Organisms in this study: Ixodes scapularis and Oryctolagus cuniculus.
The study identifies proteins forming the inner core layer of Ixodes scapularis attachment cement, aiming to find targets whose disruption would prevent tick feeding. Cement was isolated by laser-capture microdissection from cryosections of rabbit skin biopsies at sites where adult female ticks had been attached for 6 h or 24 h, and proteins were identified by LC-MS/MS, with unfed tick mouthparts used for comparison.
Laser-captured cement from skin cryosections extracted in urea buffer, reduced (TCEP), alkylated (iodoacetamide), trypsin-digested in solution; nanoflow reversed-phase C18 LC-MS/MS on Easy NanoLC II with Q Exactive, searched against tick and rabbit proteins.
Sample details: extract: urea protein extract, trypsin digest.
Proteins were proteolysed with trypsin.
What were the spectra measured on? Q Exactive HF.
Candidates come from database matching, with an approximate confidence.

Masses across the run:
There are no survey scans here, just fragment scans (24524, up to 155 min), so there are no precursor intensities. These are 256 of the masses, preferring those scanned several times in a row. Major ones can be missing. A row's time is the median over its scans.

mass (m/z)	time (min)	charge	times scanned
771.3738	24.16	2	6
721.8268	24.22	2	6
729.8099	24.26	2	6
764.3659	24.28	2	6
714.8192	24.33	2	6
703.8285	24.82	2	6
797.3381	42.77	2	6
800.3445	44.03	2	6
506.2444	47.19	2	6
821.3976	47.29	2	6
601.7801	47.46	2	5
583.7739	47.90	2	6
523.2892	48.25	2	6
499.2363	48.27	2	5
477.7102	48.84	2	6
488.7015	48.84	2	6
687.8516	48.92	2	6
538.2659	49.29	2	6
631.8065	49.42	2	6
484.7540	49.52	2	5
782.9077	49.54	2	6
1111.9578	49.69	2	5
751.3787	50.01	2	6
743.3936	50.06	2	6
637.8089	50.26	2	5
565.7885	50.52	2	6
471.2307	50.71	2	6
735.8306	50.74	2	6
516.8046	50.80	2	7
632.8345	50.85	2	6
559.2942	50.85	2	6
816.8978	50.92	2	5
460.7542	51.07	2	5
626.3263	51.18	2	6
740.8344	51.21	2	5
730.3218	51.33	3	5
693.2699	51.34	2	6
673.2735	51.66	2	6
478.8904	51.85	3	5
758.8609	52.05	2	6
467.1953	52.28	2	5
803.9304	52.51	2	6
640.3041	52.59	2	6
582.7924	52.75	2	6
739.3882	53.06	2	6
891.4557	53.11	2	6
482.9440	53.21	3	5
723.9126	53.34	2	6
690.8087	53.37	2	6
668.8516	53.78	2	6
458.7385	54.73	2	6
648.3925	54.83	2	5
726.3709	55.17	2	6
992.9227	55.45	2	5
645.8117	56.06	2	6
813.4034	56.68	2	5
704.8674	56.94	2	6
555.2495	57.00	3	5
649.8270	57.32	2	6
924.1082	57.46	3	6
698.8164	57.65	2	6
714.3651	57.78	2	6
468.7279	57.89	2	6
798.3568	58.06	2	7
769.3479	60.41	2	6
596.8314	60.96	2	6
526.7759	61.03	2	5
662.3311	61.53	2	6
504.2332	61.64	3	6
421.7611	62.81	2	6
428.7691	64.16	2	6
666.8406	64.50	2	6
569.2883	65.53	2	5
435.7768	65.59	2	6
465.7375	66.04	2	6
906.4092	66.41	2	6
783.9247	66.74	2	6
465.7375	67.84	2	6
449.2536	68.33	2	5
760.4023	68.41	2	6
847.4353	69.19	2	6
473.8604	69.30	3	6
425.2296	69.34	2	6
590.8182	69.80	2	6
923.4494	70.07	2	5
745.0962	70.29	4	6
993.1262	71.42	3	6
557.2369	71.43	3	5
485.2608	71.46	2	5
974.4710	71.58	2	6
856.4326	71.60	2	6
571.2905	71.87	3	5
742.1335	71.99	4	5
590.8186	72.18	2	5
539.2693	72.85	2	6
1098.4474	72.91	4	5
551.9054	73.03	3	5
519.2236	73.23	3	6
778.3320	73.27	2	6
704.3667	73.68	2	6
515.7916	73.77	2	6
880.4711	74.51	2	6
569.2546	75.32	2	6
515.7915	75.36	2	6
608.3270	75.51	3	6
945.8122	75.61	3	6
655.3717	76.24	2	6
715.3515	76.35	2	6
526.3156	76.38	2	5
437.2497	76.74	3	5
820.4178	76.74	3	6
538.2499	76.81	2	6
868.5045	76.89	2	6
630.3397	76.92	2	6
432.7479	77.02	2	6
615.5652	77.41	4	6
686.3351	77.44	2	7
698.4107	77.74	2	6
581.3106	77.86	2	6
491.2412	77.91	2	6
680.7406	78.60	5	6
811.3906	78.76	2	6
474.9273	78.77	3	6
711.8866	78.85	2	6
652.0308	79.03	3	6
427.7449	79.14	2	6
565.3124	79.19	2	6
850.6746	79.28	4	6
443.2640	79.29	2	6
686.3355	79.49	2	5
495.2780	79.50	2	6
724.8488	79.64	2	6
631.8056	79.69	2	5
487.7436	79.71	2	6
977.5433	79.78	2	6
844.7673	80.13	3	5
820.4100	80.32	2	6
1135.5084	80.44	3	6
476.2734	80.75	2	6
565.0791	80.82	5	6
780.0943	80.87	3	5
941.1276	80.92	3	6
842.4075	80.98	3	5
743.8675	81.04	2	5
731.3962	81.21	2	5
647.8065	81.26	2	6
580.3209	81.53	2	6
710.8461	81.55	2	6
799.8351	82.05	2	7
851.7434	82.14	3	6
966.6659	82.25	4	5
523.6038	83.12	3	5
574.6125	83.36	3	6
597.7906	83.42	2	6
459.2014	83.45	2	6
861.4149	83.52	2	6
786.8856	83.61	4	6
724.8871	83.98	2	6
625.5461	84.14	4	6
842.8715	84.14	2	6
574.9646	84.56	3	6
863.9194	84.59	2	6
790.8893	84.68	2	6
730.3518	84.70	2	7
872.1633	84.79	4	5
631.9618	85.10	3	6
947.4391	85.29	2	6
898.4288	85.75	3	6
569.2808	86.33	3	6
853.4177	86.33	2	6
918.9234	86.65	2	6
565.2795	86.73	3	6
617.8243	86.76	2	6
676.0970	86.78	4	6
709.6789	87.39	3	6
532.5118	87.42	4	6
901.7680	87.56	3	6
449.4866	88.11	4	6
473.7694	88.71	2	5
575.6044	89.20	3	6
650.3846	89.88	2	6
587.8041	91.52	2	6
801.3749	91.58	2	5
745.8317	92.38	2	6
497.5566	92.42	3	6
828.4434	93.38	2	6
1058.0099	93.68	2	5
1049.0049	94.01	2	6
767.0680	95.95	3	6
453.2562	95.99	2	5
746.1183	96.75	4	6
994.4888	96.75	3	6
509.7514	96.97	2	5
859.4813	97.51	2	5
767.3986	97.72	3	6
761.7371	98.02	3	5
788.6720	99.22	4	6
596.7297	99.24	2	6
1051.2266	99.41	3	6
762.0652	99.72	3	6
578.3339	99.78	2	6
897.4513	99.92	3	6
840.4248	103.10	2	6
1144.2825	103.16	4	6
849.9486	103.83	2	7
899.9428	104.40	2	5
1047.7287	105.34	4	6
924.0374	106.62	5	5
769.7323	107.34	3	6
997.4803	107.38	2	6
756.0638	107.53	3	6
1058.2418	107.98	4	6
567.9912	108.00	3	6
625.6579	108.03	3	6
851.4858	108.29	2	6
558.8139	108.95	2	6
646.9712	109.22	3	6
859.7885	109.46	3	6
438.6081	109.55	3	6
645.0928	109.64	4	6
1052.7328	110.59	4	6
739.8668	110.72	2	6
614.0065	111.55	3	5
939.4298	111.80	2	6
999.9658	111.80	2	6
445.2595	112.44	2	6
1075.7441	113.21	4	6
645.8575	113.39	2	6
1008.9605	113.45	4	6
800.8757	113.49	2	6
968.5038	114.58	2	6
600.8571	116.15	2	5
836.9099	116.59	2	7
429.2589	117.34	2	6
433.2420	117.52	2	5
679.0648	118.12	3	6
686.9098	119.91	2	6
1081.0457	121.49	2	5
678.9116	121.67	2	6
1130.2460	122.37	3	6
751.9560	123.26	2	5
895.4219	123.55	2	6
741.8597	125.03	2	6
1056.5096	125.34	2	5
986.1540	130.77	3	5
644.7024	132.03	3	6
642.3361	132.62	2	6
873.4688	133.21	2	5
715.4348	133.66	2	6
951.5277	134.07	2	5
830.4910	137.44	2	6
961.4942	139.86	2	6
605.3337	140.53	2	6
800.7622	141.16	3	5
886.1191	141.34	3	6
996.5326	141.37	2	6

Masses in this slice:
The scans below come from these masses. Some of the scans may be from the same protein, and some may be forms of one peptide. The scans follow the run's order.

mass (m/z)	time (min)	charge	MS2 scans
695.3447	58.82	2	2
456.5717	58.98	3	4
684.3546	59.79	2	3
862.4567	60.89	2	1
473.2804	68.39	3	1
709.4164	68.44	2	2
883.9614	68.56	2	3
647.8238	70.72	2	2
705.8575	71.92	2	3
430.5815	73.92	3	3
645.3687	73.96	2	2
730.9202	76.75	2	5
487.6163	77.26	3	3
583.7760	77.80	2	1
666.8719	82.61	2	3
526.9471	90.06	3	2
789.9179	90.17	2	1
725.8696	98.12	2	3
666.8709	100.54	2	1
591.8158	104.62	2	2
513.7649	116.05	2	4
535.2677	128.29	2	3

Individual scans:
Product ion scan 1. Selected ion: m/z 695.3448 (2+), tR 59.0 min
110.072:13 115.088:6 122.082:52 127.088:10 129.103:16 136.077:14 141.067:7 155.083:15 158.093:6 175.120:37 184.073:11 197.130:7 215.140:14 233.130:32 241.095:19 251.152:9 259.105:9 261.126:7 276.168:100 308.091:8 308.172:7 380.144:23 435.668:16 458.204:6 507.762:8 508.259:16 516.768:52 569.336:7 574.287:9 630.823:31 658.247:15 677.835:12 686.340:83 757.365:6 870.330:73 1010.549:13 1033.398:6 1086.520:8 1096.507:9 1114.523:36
Leading candidate: EIDQNLHIETR with a sodium ion in place of a proton (+21.982 Da) (unlocalised), 90%
From: Putative vitellogenin-1 (A0A4D5RGV6)
Ion assignments: y1+ 175.120, y2+ 276.168, y8+ 1010.549, y10++ 630.823, b3+ 380.144, b9+ 1114.523, y1-NH3+ 158.093, b9-H2O+ 1096.507, a2+ 215.140, a9+ 1086.520, p-H2O++ 686.340, int. LH 251.152, imm. H 110.072

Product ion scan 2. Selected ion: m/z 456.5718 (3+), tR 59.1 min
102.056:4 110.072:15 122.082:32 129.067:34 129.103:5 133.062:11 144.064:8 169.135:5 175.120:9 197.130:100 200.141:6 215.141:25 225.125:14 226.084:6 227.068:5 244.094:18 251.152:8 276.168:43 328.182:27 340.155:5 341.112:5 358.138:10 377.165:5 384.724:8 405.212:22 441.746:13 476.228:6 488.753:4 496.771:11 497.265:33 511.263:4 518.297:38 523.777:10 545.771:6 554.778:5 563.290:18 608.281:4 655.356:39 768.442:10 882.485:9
Leading candidate: EIDQNLHIETR, 99%
From: Putative vitellogenin-1 (A0A4D5RGV6)
Ion assignments: y1+ 175.120, y2+ 276.168, y3+ 405.212, y4+ 518.297, y5+ 655.356, y5++ 328.182, y6+ 768.442, y6++ 384.724, y7+ 882.485, y7++ 441.746, y9++ 563.290, y8-H2O++ 496.771, y8-NH3++ 497.265, y9-NH3++ 554.778, b2-H2O+ 225.125, b3-H2O+ 340.155, a1+ 102.056, a2+ 215.141, int. DQ 244.094, int. LH 251.152, int. DQN 358.138, imm. H 110.072

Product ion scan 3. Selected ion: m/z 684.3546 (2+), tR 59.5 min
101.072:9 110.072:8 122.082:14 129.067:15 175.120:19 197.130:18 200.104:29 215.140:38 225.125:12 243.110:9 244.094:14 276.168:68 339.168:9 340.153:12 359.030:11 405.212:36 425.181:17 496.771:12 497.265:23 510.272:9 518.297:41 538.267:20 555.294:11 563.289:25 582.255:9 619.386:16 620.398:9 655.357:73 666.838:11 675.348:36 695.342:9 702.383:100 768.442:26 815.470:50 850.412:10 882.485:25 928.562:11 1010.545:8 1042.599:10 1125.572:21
The same neutral mass as scan 2, at another charge and at about the same time. Shared peaks include scan 2's y1+, y2+, y3+, y4+, y5+, y6+, y7+ and y9++.
Leading candidate: EIDQNLHIETR, 99%
From: Putative vitellogenin-1 (A0A4D5RGV6)
Ion assignments: y1+ 175.120, y2+ 276.168, y3+ 405.212, y4+ 518.297, y5+ 655.357, y6+ 768.442, y7+ 882.485, y8+ 1010.545, y9+ 1125.572, y9++ 563.289, b7+ 850.412, y8-H2O++ 496.771, y8-NH3++ 497.265, b2-H2O+ 225.125, b3-H2O+ 340.153, b5-H2O+ 582.255, b6-H2O+ 695.342, a2+ 215.140, p-H2O++ 675.348, int. QN 243.110, int. DQ 244.094, imm. Q 101.072, imm. H 110.072

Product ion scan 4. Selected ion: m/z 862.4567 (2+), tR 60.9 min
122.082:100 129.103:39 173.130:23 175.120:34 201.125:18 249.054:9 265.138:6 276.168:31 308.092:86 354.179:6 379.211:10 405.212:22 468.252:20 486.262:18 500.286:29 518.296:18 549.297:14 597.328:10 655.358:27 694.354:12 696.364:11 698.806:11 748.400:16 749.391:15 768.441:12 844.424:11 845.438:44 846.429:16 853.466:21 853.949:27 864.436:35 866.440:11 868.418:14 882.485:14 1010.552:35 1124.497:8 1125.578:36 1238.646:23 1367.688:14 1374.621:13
Compared with scan 3, the neutral mass is about 356.20 Da heavier. Recurring here: that scan's y2+, y3+, y4+, y5+, y6+, y7+, y8+ and y9+.
Leading candidate: EVKEIDQNLHIETR, 99%
From: Putative vitellogenin-1 (A0A4D5RGV6)
Ion assignments: y1+ 175.120, y2+ 276.168, y3+ 405.212, y4+ 518.296, y5+ 655.358, y6+ 768.441, y7+ 882.485, y8+ 1010.552, y9+ 1125.578, y10+ 1238.646, y11+ 1367.688, y12++ 748.400, b4+ 486.262, y4-H2O+ 500.286, b4-H2O+ 468.252, b6-H2O+ 696.364, a2+ 201.125, p-H2O++ 853.466, p-NH3++ 853.949

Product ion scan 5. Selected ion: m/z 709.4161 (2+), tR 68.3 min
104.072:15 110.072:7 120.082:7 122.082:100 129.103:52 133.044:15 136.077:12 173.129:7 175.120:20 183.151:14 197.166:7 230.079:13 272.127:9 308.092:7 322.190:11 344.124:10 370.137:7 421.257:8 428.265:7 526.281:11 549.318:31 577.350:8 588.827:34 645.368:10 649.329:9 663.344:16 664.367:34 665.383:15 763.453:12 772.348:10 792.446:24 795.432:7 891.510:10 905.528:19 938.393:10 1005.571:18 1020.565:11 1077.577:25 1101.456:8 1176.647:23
Leading candidate: KIVGDIKDFQVR, 99%
From: Putative vitellogenin-1 (A0A4D5RGV6)
Ion assignments: y1+ 175.120, y4+ 549.318, y6+ 792.446, y7+ 905.528, y9+ 1077.577, y10+ 1176.647, y10++ 588.827, y11++ 645.368, int. VGD 272.127, imm. F 120.082

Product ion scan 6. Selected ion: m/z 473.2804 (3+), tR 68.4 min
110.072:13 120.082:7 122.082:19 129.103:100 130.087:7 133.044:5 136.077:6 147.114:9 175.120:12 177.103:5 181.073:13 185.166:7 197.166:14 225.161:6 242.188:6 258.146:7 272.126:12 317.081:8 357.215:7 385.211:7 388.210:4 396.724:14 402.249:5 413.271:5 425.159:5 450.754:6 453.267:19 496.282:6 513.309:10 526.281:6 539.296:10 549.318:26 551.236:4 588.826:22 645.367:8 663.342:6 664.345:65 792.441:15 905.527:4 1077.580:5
Same neutral mass as scan 5, at another charge and at about the same time. Recurring here: scan 5's y1+, y4+, y6+, y7+, y9+, y10++ and y11++.
Leading candidate: KIVGDIKDFQVR, 99%
From: Putative vitellogenin-1 (A0A4D5RGV6)
Ion assignments: y1+ 175.120, y3+ 402.249, y4+ 549.318, y5+ 664.345, y6+ 792.441, y6++ 396.724, y7+ 905.527, y7++ 453.267, y9+ 1077.580, y9++ 539.296, y10++ 588.826, y11++ 645.367, b2+ 242.188, b5+ 513.309, y6-NH3++ 388.210, b2-NH3+ 225.161, b5-NH3+ 496.282, int. VGD 272.126, int. DIK 357.215, int. IVGD 385.211, imm. F 120.082

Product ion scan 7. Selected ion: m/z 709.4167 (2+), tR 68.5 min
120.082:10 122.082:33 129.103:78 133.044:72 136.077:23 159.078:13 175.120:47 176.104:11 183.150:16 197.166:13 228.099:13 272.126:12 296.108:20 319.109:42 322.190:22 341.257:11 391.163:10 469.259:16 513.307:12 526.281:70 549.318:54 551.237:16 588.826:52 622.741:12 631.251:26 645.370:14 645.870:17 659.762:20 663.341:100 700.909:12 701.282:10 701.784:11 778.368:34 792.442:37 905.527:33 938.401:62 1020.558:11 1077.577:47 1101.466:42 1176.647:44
The same neutral mass as scan 6, in a different charge state and at about the same time. Recurring here: that scan's b5+, y1+, y4+, y6+, y7+, y9+, y10++ and y11++.
Leading candidate: KIVGDIKDFQVR, 99%
From: Putative vitellogenin-1 (A0A4D5RGV6)
Ion assignments: y1+ 175.120, y4+ 549.318, y6+ 792.442, y7+ 905.527, y8+ 1020.558, y9+ 1077.577, y10+ 1176.647, y10++ 588.826, y11++ 645.370, b3+ 341.257, b5+ 513.307, p-NH3++ 700.909, int. VGD 272.126, int. DFQ 391.163, imm. F 120.082, y11++ iso1 645.870
Likely co-fragmented peptide: TGC[Carbamidomethyl]YC[Carbamidomethyl]DHGFFR [z=2] - b2+ 159.078, b3+ 319.109, y2+ 322.190, y3+ 469.259, y4+ 526.281, y5+ 663.341, y6+ 778.368, y7+ 938.401, y8+ 1101.466

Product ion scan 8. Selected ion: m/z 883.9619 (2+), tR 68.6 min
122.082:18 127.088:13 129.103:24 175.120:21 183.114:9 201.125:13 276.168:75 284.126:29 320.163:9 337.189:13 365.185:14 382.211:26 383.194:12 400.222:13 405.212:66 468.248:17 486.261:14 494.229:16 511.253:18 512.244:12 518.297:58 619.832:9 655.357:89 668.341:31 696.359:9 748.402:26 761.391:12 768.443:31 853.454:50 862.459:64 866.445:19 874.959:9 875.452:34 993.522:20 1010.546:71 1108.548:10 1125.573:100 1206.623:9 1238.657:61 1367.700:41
Relative to scan 4, this peptide measures about 43.01 Da heavier. The peaks in common include that scan's y4+, y5+, y6+, y8+, y9+, y10+, y11+ and y12++.
Leading candidate: [Carbamyl]-EVKEIDQNLHIETR, 70%; or EVK[Carbamyl]EIDQNLHIETR, 15%
Same sequence; the site is what is uncertain.
From: Putative vitellogenin-1 (A0A4D5RGV6)
Ion assignments (top candidate): y1+ 175.120, y2+ 276.168, y3+ 405.212, y4+ 518.297, y5+ 655.357, y6+ 768.443, y8+ 1010.546, y9+ 1125.573, y10+ 1238.657, y10++ 619.832, y11+ 1367.700, y12++ 748.402, b3+ 400.222, y8-NH3+ 993.522, y9-NH3+ 1108.548, b3-H2O+ 382.211, b3-NH3+ 383.194, b4-H2O+ 511.253, b4-NH3+ 512.244, p-H2O++ 874.959, p-NH3++ 875.452, int. KEID 486.261

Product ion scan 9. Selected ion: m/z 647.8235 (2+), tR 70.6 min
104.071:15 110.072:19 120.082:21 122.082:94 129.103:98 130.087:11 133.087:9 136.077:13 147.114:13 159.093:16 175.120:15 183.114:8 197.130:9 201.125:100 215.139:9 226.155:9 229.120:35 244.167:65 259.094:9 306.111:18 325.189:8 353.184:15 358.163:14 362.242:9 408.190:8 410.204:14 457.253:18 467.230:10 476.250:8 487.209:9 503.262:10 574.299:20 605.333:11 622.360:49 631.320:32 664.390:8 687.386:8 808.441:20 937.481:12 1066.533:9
Leading candidate: DLEEWPYSKK, 99%
From: Putative vitellogenin-1 (A0A4D5RGV6)
Ion assignments: y1+ 147.114, y3+ 362.242, y5+ 622.360, y6+ 808.441, y7+ 937.481, y8+ 1066.533, b2+ 229.120, b3+ 358.163, b4+ 487.209, y1-H2O+ 129.103, y1-NH3+ 130.087, y5-NH3+ 605.333, a2+ 201.125, int. PYSK 476.250, imm. Y 136.077, imm. W 159.093

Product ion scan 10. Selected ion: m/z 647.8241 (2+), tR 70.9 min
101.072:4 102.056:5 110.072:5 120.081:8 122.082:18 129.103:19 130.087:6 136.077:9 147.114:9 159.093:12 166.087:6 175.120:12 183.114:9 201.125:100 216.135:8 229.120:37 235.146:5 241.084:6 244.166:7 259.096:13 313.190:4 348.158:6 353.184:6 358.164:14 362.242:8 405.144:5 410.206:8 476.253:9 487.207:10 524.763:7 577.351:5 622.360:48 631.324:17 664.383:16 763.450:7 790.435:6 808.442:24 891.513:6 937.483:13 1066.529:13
The same precursor as scan 9 and at about the same time. Shared peaks include that scan's b3+, b4+, y1+, y3+, y5+, y6+, y7+ and y8+.
Leading candidate: DLEEWPYSKK, 99%
From: Putative vitellogenin-1 (A0A4D5RGV6)
Ion assignments: y1+ 147.114, y3+ 362.242, y5+ 622.360, y6+ 808.442, y7+ 937.483, y8+ 1066.529, b2+ 229.120, b3+ 358.164, b4+ 487.207, y1-H2O+ 129.103, y1-NH3+ 130.087, y6-H2O+ 790.435, y8-H2O++ 524.763, a2+ 201.125, int. SK 216.135, int. EE-H2O 241.084, int. EE 259.096, int. PYS 348.158, int. PYSK 476.253, imm. E 102.056, imm. Y 136.077, imm. W 159.093

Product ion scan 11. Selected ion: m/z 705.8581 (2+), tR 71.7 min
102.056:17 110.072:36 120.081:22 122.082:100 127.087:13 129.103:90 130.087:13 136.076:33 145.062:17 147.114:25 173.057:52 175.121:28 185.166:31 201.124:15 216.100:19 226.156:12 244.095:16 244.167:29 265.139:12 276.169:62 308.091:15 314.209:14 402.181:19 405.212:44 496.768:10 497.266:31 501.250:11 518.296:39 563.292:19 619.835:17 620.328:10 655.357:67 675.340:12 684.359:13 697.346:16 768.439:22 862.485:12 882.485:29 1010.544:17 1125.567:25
Compared with scan 3, this peptide measures about 43.01 Da heavier. The peaks in common include that scan's y3+, y4+, y5+, y6+, y7+, y8+, y9+ and y9++.
Leading candidate: [Carbamyl]-EIDQNLHIETR, 90%
From: Putative vitellogenin-1 (A0A4D5RGV6)
Ion assignments: y1+ 175.121, y2+ 276.169, y3+ 405.212, y4+ 518.296, y5+ 655.357, y6+ 768.439, y7+ 882.485, y8+ 1010.544, y9+ 1125.567, y9++ 563.292, y10++ 619.835, b1+ 173.057, y8-H2O++ 496.768, y8-NH3++ 497.266, a1+ 145.062, p-NH3++ 697.346, int. DQ-CO 216.100, int. DQ 244.095, imm. E 102.056, imm. H 110.072

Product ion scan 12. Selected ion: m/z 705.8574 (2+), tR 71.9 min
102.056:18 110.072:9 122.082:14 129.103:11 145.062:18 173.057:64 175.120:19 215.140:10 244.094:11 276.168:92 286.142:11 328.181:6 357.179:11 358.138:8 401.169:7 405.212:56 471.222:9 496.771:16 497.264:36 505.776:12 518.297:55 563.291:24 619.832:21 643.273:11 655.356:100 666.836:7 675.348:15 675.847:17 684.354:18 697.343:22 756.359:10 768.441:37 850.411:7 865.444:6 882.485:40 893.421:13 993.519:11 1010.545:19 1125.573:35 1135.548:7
Same precursor as scan 11 and at about the same time. Shared peaks include that scan's y4+, y5+, y6+, y7+, y8+, y9+, y9++ and y10++.
Leading candidate: [Carbamyl]-EIDQNLHIETR, 90%
From: Putative vitellogenin-1 (A0A4D5RGV6)
Ion assignments: y1+ 175.120, y2+ 276.168, y3+ 405.212, y4+ 518.297, y5+ 655.356, y5++ 328.181, y6+ 768.441, y7+ 882.485, y8+ 1010.545, y8++ 505.776, y9+ 1125.573, y9++ 563.291, y10++ 619.832, b1+ 173.057, b2+ 286.142, b3+ 401.169, b5+ 643.273, b6+ 756.359, b7+ 893.421, b9+ 1135.548, y8-NH3+ 993.519, y8-H2O++ 496.771, y8-NH3++ 497.264, a1+ 145.062, p-NH3++ 697.343, int. DQ 244.094, int. IDQ 357.179, int. DQN 358.138, int. IDQN 471.222, imm. E 102.056, imm. H 110.072

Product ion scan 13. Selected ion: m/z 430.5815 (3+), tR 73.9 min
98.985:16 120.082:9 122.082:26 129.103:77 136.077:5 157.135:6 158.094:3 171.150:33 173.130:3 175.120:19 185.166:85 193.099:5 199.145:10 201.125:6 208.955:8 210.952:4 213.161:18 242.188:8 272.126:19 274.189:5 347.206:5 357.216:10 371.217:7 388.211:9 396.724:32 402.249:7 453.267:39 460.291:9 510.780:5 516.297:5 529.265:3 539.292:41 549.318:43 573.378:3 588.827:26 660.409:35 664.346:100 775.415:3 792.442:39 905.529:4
Against scan 5, this peptide measures about 128.09 Da lighter. The peaks in common include scan 5's y1+, y4+, y6+, y7+ and y10++.
Leading candidate: IVGDIKDFQVR, 99%
From: Putative vitellogenin-1 (A0A4D5RGV6)
Ion assignments: y1+ 175.120, y2+ 274.189, y3+ 402.249, y4+ 549.318, y5+ 664.346, y6+ 792.442, y6++ 396.724, y7+ 905.529, y7++ 453.267, y8++ 510.780, y9++ 539.292, y10++ 588.827, b2+ 213.161, b7++ 371.217, y1-NH3+ 158.094, y6-NH3+ 775.415, y6-NH3++ 388.211, a2+ 185.166, a3+ 242.188, int. VGD 272.126, int. DIK 357.216, imm. F 120.082
Likely co-fragmented peptide: VVSLLATR [z=2] - b2+ 199.145, y3+ 347.206, y4+ 460.291, y5+ 573.378, y6+ 660.409

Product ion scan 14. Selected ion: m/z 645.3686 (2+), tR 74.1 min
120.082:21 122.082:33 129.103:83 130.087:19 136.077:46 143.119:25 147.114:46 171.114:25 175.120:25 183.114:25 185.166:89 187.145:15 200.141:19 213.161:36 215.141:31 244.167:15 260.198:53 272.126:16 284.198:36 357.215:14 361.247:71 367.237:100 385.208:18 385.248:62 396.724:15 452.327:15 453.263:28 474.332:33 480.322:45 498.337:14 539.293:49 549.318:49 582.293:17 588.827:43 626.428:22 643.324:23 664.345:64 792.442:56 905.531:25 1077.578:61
Same neutral mass as scan 13, at another charge and at about the same time. The peaks in common include that scan's y4+, y5+, y6+, y6++, y7+, y7++, y9++ and y10++.
Leading candidate: IVGDIKDFQVR, 99%
From: Putative vitellogenin-1 (A0A4D5RGV6)
Ion assignments: y1+ 175.120, y4+ 549.318, y5+ 664.345, y6+ 792.442, y6++ 396.724, y7+ 905.531, y7++ 453.263, y9+ 1077.578, y9++ 539.293, y10++ 588.827, b2+ 213.161, b4+ 385.208, a2+ 185.166, a4+ 357.215, int. VGD 272.126, imm. F 120.082

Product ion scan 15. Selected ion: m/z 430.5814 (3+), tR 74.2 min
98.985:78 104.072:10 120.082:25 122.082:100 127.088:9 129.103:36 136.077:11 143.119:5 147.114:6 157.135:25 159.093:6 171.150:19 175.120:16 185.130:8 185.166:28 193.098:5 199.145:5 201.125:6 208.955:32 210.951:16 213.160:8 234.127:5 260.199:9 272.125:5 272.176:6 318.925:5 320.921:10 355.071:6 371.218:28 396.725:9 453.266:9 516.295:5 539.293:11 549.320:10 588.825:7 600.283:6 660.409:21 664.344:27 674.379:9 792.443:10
The same neutral mass as scan 14, at another charge and at about the same time. The peaks in common include that scan's y1+, y4+, y5+, y6+, y6++, y7++, y9++ and y10++.
Leading candidate: IVGDIKDFQVR, 99%
From: Putative vitellogenin-1 (A0A4D5RGV6)
Ion assignments: y1+ 175.120, y4+ 549.320, y5+ 664.344, y6+ 792.443, y6++ 396.725, y7++ 453.266, y9++ 539.293, y10++ 588.825, b2+ 213.160, b7++ 371.218, a2+ 185.166, int. VGD 272.125, imm. F 120.082

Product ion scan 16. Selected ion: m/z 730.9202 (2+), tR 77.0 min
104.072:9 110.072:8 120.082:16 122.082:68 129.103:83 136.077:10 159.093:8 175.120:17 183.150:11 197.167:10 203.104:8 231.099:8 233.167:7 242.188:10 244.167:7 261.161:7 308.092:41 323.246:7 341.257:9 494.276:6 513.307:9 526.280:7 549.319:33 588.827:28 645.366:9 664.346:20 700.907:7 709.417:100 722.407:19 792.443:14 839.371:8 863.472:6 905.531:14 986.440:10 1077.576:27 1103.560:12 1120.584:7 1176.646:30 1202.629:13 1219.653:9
Leading candidate: no confident match

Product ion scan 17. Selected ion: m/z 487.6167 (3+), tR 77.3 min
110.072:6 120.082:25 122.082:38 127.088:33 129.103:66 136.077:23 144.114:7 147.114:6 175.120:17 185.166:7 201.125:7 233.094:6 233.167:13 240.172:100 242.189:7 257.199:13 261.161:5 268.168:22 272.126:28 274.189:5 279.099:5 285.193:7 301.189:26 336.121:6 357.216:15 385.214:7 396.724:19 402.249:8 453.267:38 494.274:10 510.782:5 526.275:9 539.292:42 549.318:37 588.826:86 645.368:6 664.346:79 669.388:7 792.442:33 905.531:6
Compared with scan 6, the neutral mass is about 43.01 Da heavier. Shared peaks include that scan's y5+, y6+, y6++, y7+, y7++, y9++, y10++ and y11++. Shifted by that mass: that scan's b2+ to 285.193.
Leading candidate: K[Carbamyl]IVGDIKDFQVR, 65%; or [Carbamyl]-KIVGDIKDFQVR, 20%
Same sequence; the site is what is uncertain.
From: Putative vitellogenin-1 (A0A4D5RGV6)
Ion assignments (top candidate): y1+ 175.120, y2+ 274.189, y3+ 402.249, y4+ 549.318, y5+ 664.346, y6+ 792.442, y6++ 396.724, y7+ 905.531, y7++ 453.267, y8++ 510.782, y9++ 539.292, y10++ 588.826, y11++ 645.368, b2+ 285.193, b2-NH3+ 268.168, a1+ 144.114, a2+ 257.199, int. IK 242.189, int. VGD 272.126, int. DIK 357.216, int. IVGD 385.214, imm. F 120.082

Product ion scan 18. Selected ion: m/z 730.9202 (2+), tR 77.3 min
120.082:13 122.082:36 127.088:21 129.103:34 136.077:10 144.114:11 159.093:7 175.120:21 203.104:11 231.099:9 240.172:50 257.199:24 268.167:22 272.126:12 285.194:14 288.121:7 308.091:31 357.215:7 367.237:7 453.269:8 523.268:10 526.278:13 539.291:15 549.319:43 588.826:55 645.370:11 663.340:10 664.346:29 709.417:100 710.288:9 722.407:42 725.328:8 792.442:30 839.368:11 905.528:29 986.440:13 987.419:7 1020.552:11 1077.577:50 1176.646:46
Relative to scan 6, this peptide measures about 43.01 Da heavier. The peaks in common include that scan's y5+, y6+, y7+, y7++, y9+, y9++, y10++ and y11++. Moved by the same mass: that scan's b2+ to 285.194.
Leading candidate: K[Carbamyl]IVGDIKDFQVR, 75%; or [Carbamyl]-KIVGDIKDFQVR, 10%
Same sequence; the site is what is uncertain.
From: Putative vitellogenin-1 (A0A4D5RGV6)
Ion assignments (top candidate): y1+ 175.120, y4+ 549.319, y5+ 664.346, y6+ 792.442, y7+ 905.528, y7++ 453.269, y8+ 1020.552, y9+ 1077.577, y9++ 539.291, y10+ 1176.646, y10++ 588.826, y11++ 645.370, b2+ 285.194, b2-NH3+ 268.167, b3-NH3+ 367.237, a1+ 144.114, a2+ 257.199, p-NH3++ 722.407, int. VGD 272.126, int. DIK 357.215, imm. F 120.082

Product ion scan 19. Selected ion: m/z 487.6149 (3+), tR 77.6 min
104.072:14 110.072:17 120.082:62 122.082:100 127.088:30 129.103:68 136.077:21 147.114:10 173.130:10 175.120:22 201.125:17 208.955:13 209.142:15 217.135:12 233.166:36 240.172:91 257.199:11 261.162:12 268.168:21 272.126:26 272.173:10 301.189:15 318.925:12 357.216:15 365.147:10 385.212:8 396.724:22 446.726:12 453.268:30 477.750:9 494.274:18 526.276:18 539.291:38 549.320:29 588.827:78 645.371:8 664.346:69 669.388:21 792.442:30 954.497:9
Relative to scan 6, this peptide measures about 43.00 Da heavier. Recurring here: that scan's y4+, y5+, y6+, y6++, y7++, y9++, y10++ and y11++.
Leading candidate: K[Carbamyl]IVGDIKDFQVR, 60%; or [Carbamyl]-KIVGDIKDFQVR, 15%
Same sequence; the site is what is uncertain.
From: Putative vitellogenin-1 (A0A4D5RGV6), if the peptide is right
Ion assignments (top candidate): y1+ 175.120, y4+ 549.320, y5+ 664.346, y6+ 792.442, y6++ 396.724, y7++ 453.268, y9++ 539.291, y10++ 588.827, y11++ 645.371, b2-NH3+ 268.168, a2+ 257.199, int. VGD 272.126, int. DIK 357.216, int. IVGD 385.212, imm. F 120.082

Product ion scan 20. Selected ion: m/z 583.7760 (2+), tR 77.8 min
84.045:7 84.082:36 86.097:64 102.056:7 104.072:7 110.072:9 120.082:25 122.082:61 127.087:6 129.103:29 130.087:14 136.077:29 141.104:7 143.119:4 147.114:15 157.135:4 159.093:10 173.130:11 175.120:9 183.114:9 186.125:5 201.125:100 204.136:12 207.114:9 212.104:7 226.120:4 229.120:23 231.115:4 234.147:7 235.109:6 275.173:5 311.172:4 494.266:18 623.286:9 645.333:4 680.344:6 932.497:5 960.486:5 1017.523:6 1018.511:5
Compared with scan 9, the neutral mass is about 128.10 Da lighter. Shared peaks include that scan's b2+ and y1+. Moved by the same mass: that scan's y3+ to 234.147 (y2+ here), y5+ to 494.266 (y4+ here), y6+ to 680.344 (y5+ here).
Leading candidate: DLEEWPYSK, 99%
From: Putative vitellogenin-1 (A0A4D5RGV6)
Ion assignments: y1+ 147.114, y2+ 234.147, y4+ 494.266, y5+ 680.344, b2+ 229.120, y1-H2O+ 129.103, y1-NH3+ 130.087, a2+ 201.125, imm. E-H2O 84.045, imm. K-NH3 84.082, imm. L/I 86.097, imm. E 102.056, imm. Y 136.077, imm. W 159.093

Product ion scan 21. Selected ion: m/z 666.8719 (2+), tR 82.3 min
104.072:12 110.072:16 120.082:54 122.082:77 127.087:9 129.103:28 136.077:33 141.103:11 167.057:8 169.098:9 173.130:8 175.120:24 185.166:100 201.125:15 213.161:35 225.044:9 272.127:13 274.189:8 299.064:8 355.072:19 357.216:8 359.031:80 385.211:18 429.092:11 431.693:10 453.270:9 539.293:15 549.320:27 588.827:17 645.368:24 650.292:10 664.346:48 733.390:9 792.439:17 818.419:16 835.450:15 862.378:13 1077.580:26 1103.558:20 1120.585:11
Relative to scan 13, this peptide measures about 43.01 Da heavier. Shared peaks include that scan's b2+, y1+, y2+, y4+ and y5+. Shifted by that mass: scan 13's y6+ to 835.450.
Leading candidate: IVGDIK[Carbamyl]DFQVR, 60%; or [Carbamyl]-IVGDIKDFQVR, 25%
Same sequence; the site is what is uncertain.
From: Putative vitellogenin-1 (A0A4D5RGV6)
Ion assignments (top candidate): y1+ 175.120, y2+ 274.189, y4+ 549.320, y5+ 664.346, y6+ 835.450, y9+ 1120.585, b2+ 213.161, b4+ 385.211, y6-NH3+ 818.419, y9-NH3+ 1103.558, a2+ 185.166, a4+ 357.216, int. VGD 272.127, imm. F 120.082

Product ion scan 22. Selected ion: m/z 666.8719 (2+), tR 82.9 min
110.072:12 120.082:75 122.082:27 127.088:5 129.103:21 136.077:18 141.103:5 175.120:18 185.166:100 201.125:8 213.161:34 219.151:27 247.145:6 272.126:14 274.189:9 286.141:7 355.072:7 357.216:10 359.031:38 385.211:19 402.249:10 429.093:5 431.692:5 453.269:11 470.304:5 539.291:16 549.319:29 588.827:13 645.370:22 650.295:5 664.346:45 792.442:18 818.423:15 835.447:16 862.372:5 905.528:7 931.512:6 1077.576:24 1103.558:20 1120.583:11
Leading candidate: no confident match

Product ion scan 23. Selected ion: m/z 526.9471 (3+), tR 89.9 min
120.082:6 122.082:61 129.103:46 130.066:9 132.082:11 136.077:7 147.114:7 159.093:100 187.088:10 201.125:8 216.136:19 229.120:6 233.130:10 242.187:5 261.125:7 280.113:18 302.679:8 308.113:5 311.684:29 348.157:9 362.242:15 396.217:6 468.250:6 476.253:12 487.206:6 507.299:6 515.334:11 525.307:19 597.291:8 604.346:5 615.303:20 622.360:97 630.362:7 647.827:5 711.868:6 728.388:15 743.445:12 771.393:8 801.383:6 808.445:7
Against scan 10, the neutral mass is about 284.19 Da heavier. Shared peaks include that scan's y1+, y3+, y5+ and y6+. Shifted by that mass: that scan's b4+ to 771.393 (b6+ here).
Leading candidate: [Carbamyl]-LKDLEEWPYSKK, 80%
From: Putative vitellogenin-1 (A0A4D5RGV6), if the peptide is right
Ion assignments: y1+ 147.114, y3+ 362.242, y4+ 525.307, y5+ 622.360, y5++ 311.684, y6+ 808.445, y10++ 647.827, y11++ 711.868, b6+ 771.393, y4-H2O+ 507.299, y5-H2O+ 604.346, y5-H2O++ 302.679, a1+ 129.103, int. DL-CO 201.125, int. SK 216.136, int. DL 229.120, int. PY-CO 233.130, int. PY 261.125, int. PYS 348.157, int. PYSK 476.253, int. DLEE 487.206, imm. Y 136.077, imm. W 159.093

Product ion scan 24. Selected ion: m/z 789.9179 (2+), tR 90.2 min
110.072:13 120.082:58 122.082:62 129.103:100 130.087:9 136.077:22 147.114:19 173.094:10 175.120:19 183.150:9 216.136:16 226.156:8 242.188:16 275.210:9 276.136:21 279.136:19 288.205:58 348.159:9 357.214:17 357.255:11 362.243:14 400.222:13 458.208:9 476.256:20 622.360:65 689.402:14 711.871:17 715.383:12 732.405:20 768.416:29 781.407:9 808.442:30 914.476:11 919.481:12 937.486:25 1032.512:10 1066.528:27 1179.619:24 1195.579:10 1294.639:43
Against scan 10, this peptide measures about 284.19 Da heavier. Shared peaks include scan 10's y1+, y3+, y5+, y6+, y7+ and y8+.
Leading candidate: [Carbamyl]-LKDLEEWPYSKK, 90%
From: Putative vitellogenin-1 (A0A4D5RGV6)
Ion assignments: y1+ 147.114, y2+ 275.210, y3+ 362.243, y5+ 622.360, y6+ 808.442, y7+ 937.486, y8+ 1066.528, y9+ 1179.619, y10+ 1294.639, y11++ 711.871, b3+ 400.222, y1-NH3+ 130.087, y7-H2O+ 919.481, a1+ 129.103, p-NH3++ 781.407, int. SK 216.136, int. PYS 348.159, int. KDL 357.214, int. PYSK 476.256, imm. Y 136.077

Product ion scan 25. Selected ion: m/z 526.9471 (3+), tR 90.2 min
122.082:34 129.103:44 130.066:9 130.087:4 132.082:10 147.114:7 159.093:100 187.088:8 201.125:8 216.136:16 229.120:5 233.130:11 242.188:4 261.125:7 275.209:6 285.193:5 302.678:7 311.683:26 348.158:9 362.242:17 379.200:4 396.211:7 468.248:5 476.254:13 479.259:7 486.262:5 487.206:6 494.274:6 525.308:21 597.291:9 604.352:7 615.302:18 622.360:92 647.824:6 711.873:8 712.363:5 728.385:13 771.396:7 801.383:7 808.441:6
The same neutral mass as scan 24, in a different charge state and at about the same time. Shared peaks include scan 24's y1+, y2+, y3+, y5+, y6+ and y11++.
Leading candidate: [Carbamyl]-LKDLEEWPYSKK, 80%; or LK[Carbamyl]DLEEWPYSKK, 5%
Same sequence; the site is what is uncertain.
From: Putative vitellogenin-1 (A0A4D5RGV6)
Ion assignments (top candidate): y1+ 147.114, y2+ 275.209, y3+ 362.242, y4+ 525.308, y5+ 622.360, y5++ 311.683, y6+ 808.441, y10++ 647.824, y11++ 711.873, b2+ 285.193, b6+ 771.396, y1-NH3+ 130.087, y5-H2O+ 604.352, y5-H2O++ 302.678, y6-NH3++ 396.211, a1+ 129.103, int. DL-CO 201.125, int. SK 216.136, int. DL 229.120, int. PY-CO 233.130, int. PY 261.125, int. PYS 348.158, int. YSK 379.200, int. PYSK 476.254, int. KDLE 486.262, int. DLEE 487.206, imm. W 159.093

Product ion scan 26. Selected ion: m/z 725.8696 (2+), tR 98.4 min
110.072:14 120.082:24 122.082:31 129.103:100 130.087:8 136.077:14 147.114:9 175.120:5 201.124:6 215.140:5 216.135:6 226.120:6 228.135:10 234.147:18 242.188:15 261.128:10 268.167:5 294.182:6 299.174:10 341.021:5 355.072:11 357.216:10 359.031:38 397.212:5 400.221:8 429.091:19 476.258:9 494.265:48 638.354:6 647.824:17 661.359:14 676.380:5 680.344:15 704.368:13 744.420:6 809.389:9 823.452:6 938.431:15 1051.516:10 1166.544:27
Relative to scan 24, the neutral mass is about 128.10 Da lighter. Recurring here: that scan's b3+ and y1+. Shifted by that mass: that scan's y3+ to 234.147 (y2+ here), y5+ to 494.265 (y4+ here), y6+ to 680.344 (y5+ here), y7+ to 809.389 (y6+ here), y8+ to 938.431 (y7+ here).
Leading candidate: [Carbamyl]-LKDLEEWPYSK, 85%
From: Putative vitellogenin-1 (A0A4D5RGV6)
Ion assignments: y1+ 147.114, y2+ 234.147, y3+ 397.212, y4+ 494.265, y5+ 680.344, y6+ 809.389, y7+ 938.431, y8+ 1051.516, y9+ 1166.544, y10++ 647.824, b3+ 400.221, y1-NH3+ 130.087, y2-H2O+ 216.135, y4-H2O+ 476.258, b2-NH3+ 268.167, a1+ 129.103, int. KDL 357.216, imm. Y 136.077

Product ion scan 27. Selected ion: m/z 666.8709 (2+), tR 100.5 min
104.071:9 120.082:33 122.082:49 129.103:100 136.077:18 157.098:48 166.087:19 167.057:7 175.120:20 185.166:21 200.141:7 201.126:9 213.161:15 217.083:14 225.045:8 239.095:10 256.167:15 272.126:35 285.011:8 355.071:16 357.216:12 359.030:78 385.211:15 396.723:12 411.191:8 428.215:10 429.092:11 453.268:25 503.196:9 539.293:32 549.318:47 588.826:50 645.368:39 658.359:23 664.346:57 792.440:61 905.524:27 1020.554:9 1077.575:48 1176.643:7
Relative to scan 13, the neutral mass is about 43.00 Da heavier. Shared peaks include that scan's y4+, y5+, y6+, y6++, y7+, y7++, y9++ and y10++. Moved by the same mass: that scan's b2+ to 256.167.
Leading candidate: [Carbamyl]-IVGDIKDFQVR, 85%
From: Putative vitellogenin-1 (A0A4D5RGV6)
Ion assignments: y1+ 175.120, y4+ 549.318, y5+ 664.346, y6+ 792.440, y6++ 396.723, y7+ 905.524, y7++ 453.268, y8+ 1020.554, y9+ 1077.575, y9++ 539.293, y10+ 1176.643, y10++ 588.826, b1+ 157.098, b2+ 256.167, b4+ 428.215, a1+ 129.103, p-NH3++ 658.359, int. VGD 272.126, int. DIK 357.216, int. VGDI 385.211, imm. F 120.082

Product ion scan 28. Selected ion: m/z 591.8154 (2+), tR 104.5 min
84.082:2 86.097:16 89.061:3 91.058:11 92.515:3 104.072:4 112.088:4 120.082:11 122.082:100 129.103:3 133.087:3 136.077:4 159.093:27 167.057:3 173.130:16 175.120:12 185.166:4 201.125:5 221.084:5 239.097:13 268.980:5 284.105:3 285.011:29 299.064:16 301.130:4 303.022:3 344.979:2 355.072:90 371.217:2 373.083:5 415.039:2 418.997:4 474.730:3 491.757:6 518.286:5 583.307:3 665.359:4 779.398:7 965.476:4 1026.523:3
Leading candidate: SLWNFFGRR, 90%
From: Putative vitellogenin-1 (A0A4D5RGV6)
Ion assignments: y1+ 175.120, y7++ 491.757, b2+ 201.125, y3-NH3+ 371.217, y4-NH3+ 518.286, y5-NH3+ 665.359, y6-NH3+ 779.398, y7-NH3+ 965.476, a2+ 173.130, p-NH3++ 583.307, imm. L/I 86.097, imm. R-NH3 112.088, imm. F 120.082, imm. W 159.093

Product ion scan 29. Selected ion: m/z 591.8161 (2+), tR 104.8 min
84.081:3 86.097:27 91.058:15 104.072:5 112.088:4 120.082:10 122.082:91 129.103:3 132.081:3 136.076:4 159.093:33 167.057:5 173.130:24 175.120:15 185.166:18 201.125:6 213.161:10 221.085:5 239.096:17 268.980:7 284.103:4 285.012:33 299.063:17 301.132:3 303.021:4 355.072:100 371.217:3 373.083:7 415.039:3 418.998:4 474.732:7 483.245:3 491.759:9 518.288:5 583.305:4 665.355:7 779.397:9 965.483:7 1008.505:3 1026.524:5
The same precursor as scan 28 and at about the same time. Shared peaks include that scan's b2+, y1+ and y7++.
Leading candidate: SLWNFFGRR, 90%
From: Putative vitellogenin-1 (A0A4D5RGV6)
Ion assignments: y1+ 175.120, y7++ 491.759, b2+ 201.125, b8+ 1008.505, y3-NH3+ 371.217, y4-NH3+ 518.288, y5-NH3+ 665.355, y6-NH3+ 779.397, y7-NH3+ 965.483, y7-NH3++ 483.245, a2+ 173.130, p-NH3++ 583.305, imm. L/I 86.097, imm. R-NH3 112.088, imm. F 120.082, imm. W 159.093

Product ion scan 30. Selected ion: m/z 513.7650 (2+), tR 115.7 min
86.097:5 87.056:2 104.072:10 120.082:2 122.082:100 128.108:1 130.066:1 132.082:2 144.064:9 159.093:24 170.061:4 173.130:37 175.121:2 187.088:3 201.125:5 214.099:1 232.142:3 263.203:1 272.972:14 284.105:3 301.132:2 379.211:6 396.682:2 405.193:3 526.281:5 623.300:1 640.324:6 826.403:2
Leading candidate: SLWNFFGR, 99%
From: Putative vitellogenin-1 (A0A4D5RGV6)
Ion assignments: y1+ 175.121, y2+ 232.142, y3+ 379.211, y4+ 526.281, y5+ 640.324, y6+ 826.403, b2+ 201.125, y5-NH3+ 623.300, y6-NH3++ 405.193, a2+ 173.130, imm. L/I 86.097, imm. N 87.056, imm. F 120.082, imm. W 159.093

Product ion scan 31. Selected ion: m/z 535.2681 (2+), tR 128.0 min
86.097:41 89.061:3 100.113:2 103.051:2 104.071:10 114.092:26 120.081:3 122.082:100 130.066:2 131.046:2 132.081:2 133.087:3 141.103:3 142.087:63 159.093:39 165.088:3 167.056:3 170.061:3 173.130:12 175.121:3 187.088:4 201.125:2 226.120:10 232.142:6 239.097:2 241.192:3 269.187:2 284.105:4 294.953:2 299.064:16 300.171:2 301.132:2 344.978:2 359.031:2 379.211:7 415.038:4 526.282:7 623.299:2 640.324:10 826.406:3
Against scan 30, this peptide measures about 43.01 Da heavier. The peaks in common include that scan's y1+, y2+, y3+, y4+, y5+ and y6+.
Leading candidate: [Carbamyl]-SLWNFFGR, 90%
From: Putative vitellogenin-1 (A0A4D5RGV6)
Ion assignments: y1+ 175.121, y2+ 232.142, y3+ 379.211, y4+ 526.282, y5+ 640.324, y6+ 826.406, b1+ 131.046, y5-NH3+ 623.299, b2-H2O+ 226.120, a1+ 103.051, imm. L/I 86.097, imm. F 120.081, imm. W 159.093

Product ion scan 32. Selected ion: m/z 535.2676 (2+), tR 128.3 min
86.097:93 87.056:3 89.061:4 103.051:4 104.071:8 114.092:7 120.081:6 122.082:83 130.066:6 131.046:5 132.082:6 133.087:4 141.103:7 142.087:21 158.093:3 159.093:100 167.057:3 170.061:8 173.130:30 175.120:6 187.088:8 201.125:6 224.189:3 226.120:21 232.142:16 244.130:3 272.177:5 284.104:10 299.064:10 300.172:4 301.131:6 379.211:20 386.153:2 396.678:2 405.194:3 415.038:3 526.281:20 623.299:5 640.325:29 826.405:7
The same precursor as scan 31 and at about the same time. Shared peaks include that scan's b1+, y1+, y2+, y3+, y4+, y5+ and y6+.
Leading candidate: [Carbamyl]-SLWNFFGR, 90%
From: Putative vitellogenin-1 (A0A4D5RGV6)
Ion assignments: y1+ 175.120, y2+ 232.142, y3+ 379.211, y4+ 526.281, y5+ 640.325, y6+ 826.405, b1+ 131.046, b2+ 244.130, y1-NH3+ 158.093, y5-NH3+ 623.299, y6-NH3++ 405.194, b2-H2O+ 226.120, a1+ 103.051, int. LW-CO 272.177, int. LW 300.172, int. WN 301.131, imm. L/I 86.097, imm. N 87.056, imm. F 120.081, imm. W 159.093

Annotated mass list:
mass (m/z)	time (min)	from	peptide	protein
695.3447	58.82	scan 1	EIDQNLHIETR with a sodium ion in place of a proton (+21.982 Da); the site is not settled	Putative vitellogenin-1 (A0A4D5RGV6)
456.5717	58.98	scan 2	EIDQNLHIETR	Putative vitellogenin-1 (A0A4D5RGV6)
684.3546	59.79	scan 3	EIDQNLHIETR	Putative vitellogenin-1 (A0A4D5RGV6)
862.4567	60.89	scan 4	EVKEIDQNLHIETR	Putative vitellogenin-1 (A0A4D5RGV6)
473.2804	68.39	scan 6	KIVGDIKDFQVR	Putative vitellogenin-1 (A0A4D5RGV6)
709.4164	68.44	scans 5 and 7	KIVGDIKDFQVR	Putative vitellogenin-1 (A0A4D5RGV6)
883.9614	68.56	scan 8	[Carbamyl]-EVKEIDQNLHIETR (site uncertain)	Putative vitellogenin-1 (A0A4D5RGV6)
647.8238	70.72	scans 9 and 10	DLEEWPYSKK	Putative vitellogenin-1 (A0A4D5RGV6)
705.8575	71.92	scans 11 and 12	[Carbamyl]-EIDQNLHIETR	Putative vitellogenin-1 (A0A4D5RGV6)
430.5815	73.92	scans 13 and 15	IVGDIKDFQVR	Putative vitellogenin-1 (A0A4D5RGV6)
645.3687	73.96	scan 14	IVGDIKDFQVR	Putative vitellogenin-1 (A0A4D5RGV6)
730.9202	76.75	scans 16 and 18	K[Carbamyl]IVGDIKDFQVR (site uncertain)	Putative vitellogenin-1 (A0A4D5RGV6)
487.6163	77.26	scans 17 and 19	K[Carbamyl]IVGDIKDFQVR (site uncertain)	Putative vitellogenin-1 (A0A4D5RGV6)
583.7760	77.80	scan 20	DLEEWPYSK	Putative vitellogenin-1 (A0A4D5RGV6)
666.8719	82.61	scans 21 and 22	IVGDIK[Carbamyl]DFQVR (site uncertain)	Putative vitellogenin-1 (A0A4D5RGV6)
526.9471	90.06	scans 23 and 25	[Carbamyl]-LKDLEEWPYSKK (uncertain)	Putative vitellogenin-1 (A0A4D5RGV6), if the peptide is right
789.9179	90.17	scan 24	[Carbamyl]-LKDLEEWPYSKK	Putative vitellogenin-1 (A0A4D5RGV6)
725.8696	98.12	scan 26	[Carbamyl]-LKDLEEWPYSK	Putative vitellogenin-1 (A0A4D5RGV6)
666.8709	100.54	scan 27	[Carbamyl]-IVGDIKDFQVR	Putative vitellogenin-1 (A0A4D5RGV6)
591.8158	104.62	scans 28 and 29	SLWNFFGRR	Putative vitellogenin-1 (A0A4D5RGV6)
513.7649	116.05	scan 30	SLWNFFGR	Putative vitellogenin-1 (A0A4D5RGV6)
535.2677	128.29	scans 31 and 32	[Carbamyl]-SLWNFFGR	Putative vitellogenin-1 (A0A4D5RGV6)

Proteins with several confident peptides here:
- Scans 1, 2, 3, 4, 5, 6, 7, 8, 9, 10, 11, 12, 13, 14, 15, 17, 18, 20, 21, 24, 25, 26, 27, 28, 29, 30, 31 and 32: 10 peptides of Putative vitellogenin-1 (A0A4D5RGV6). These scans cover residues 682-693, 771-779, 790-803 and 847-858 of its 1693 residues. Scans 19 and 23 may belong here too.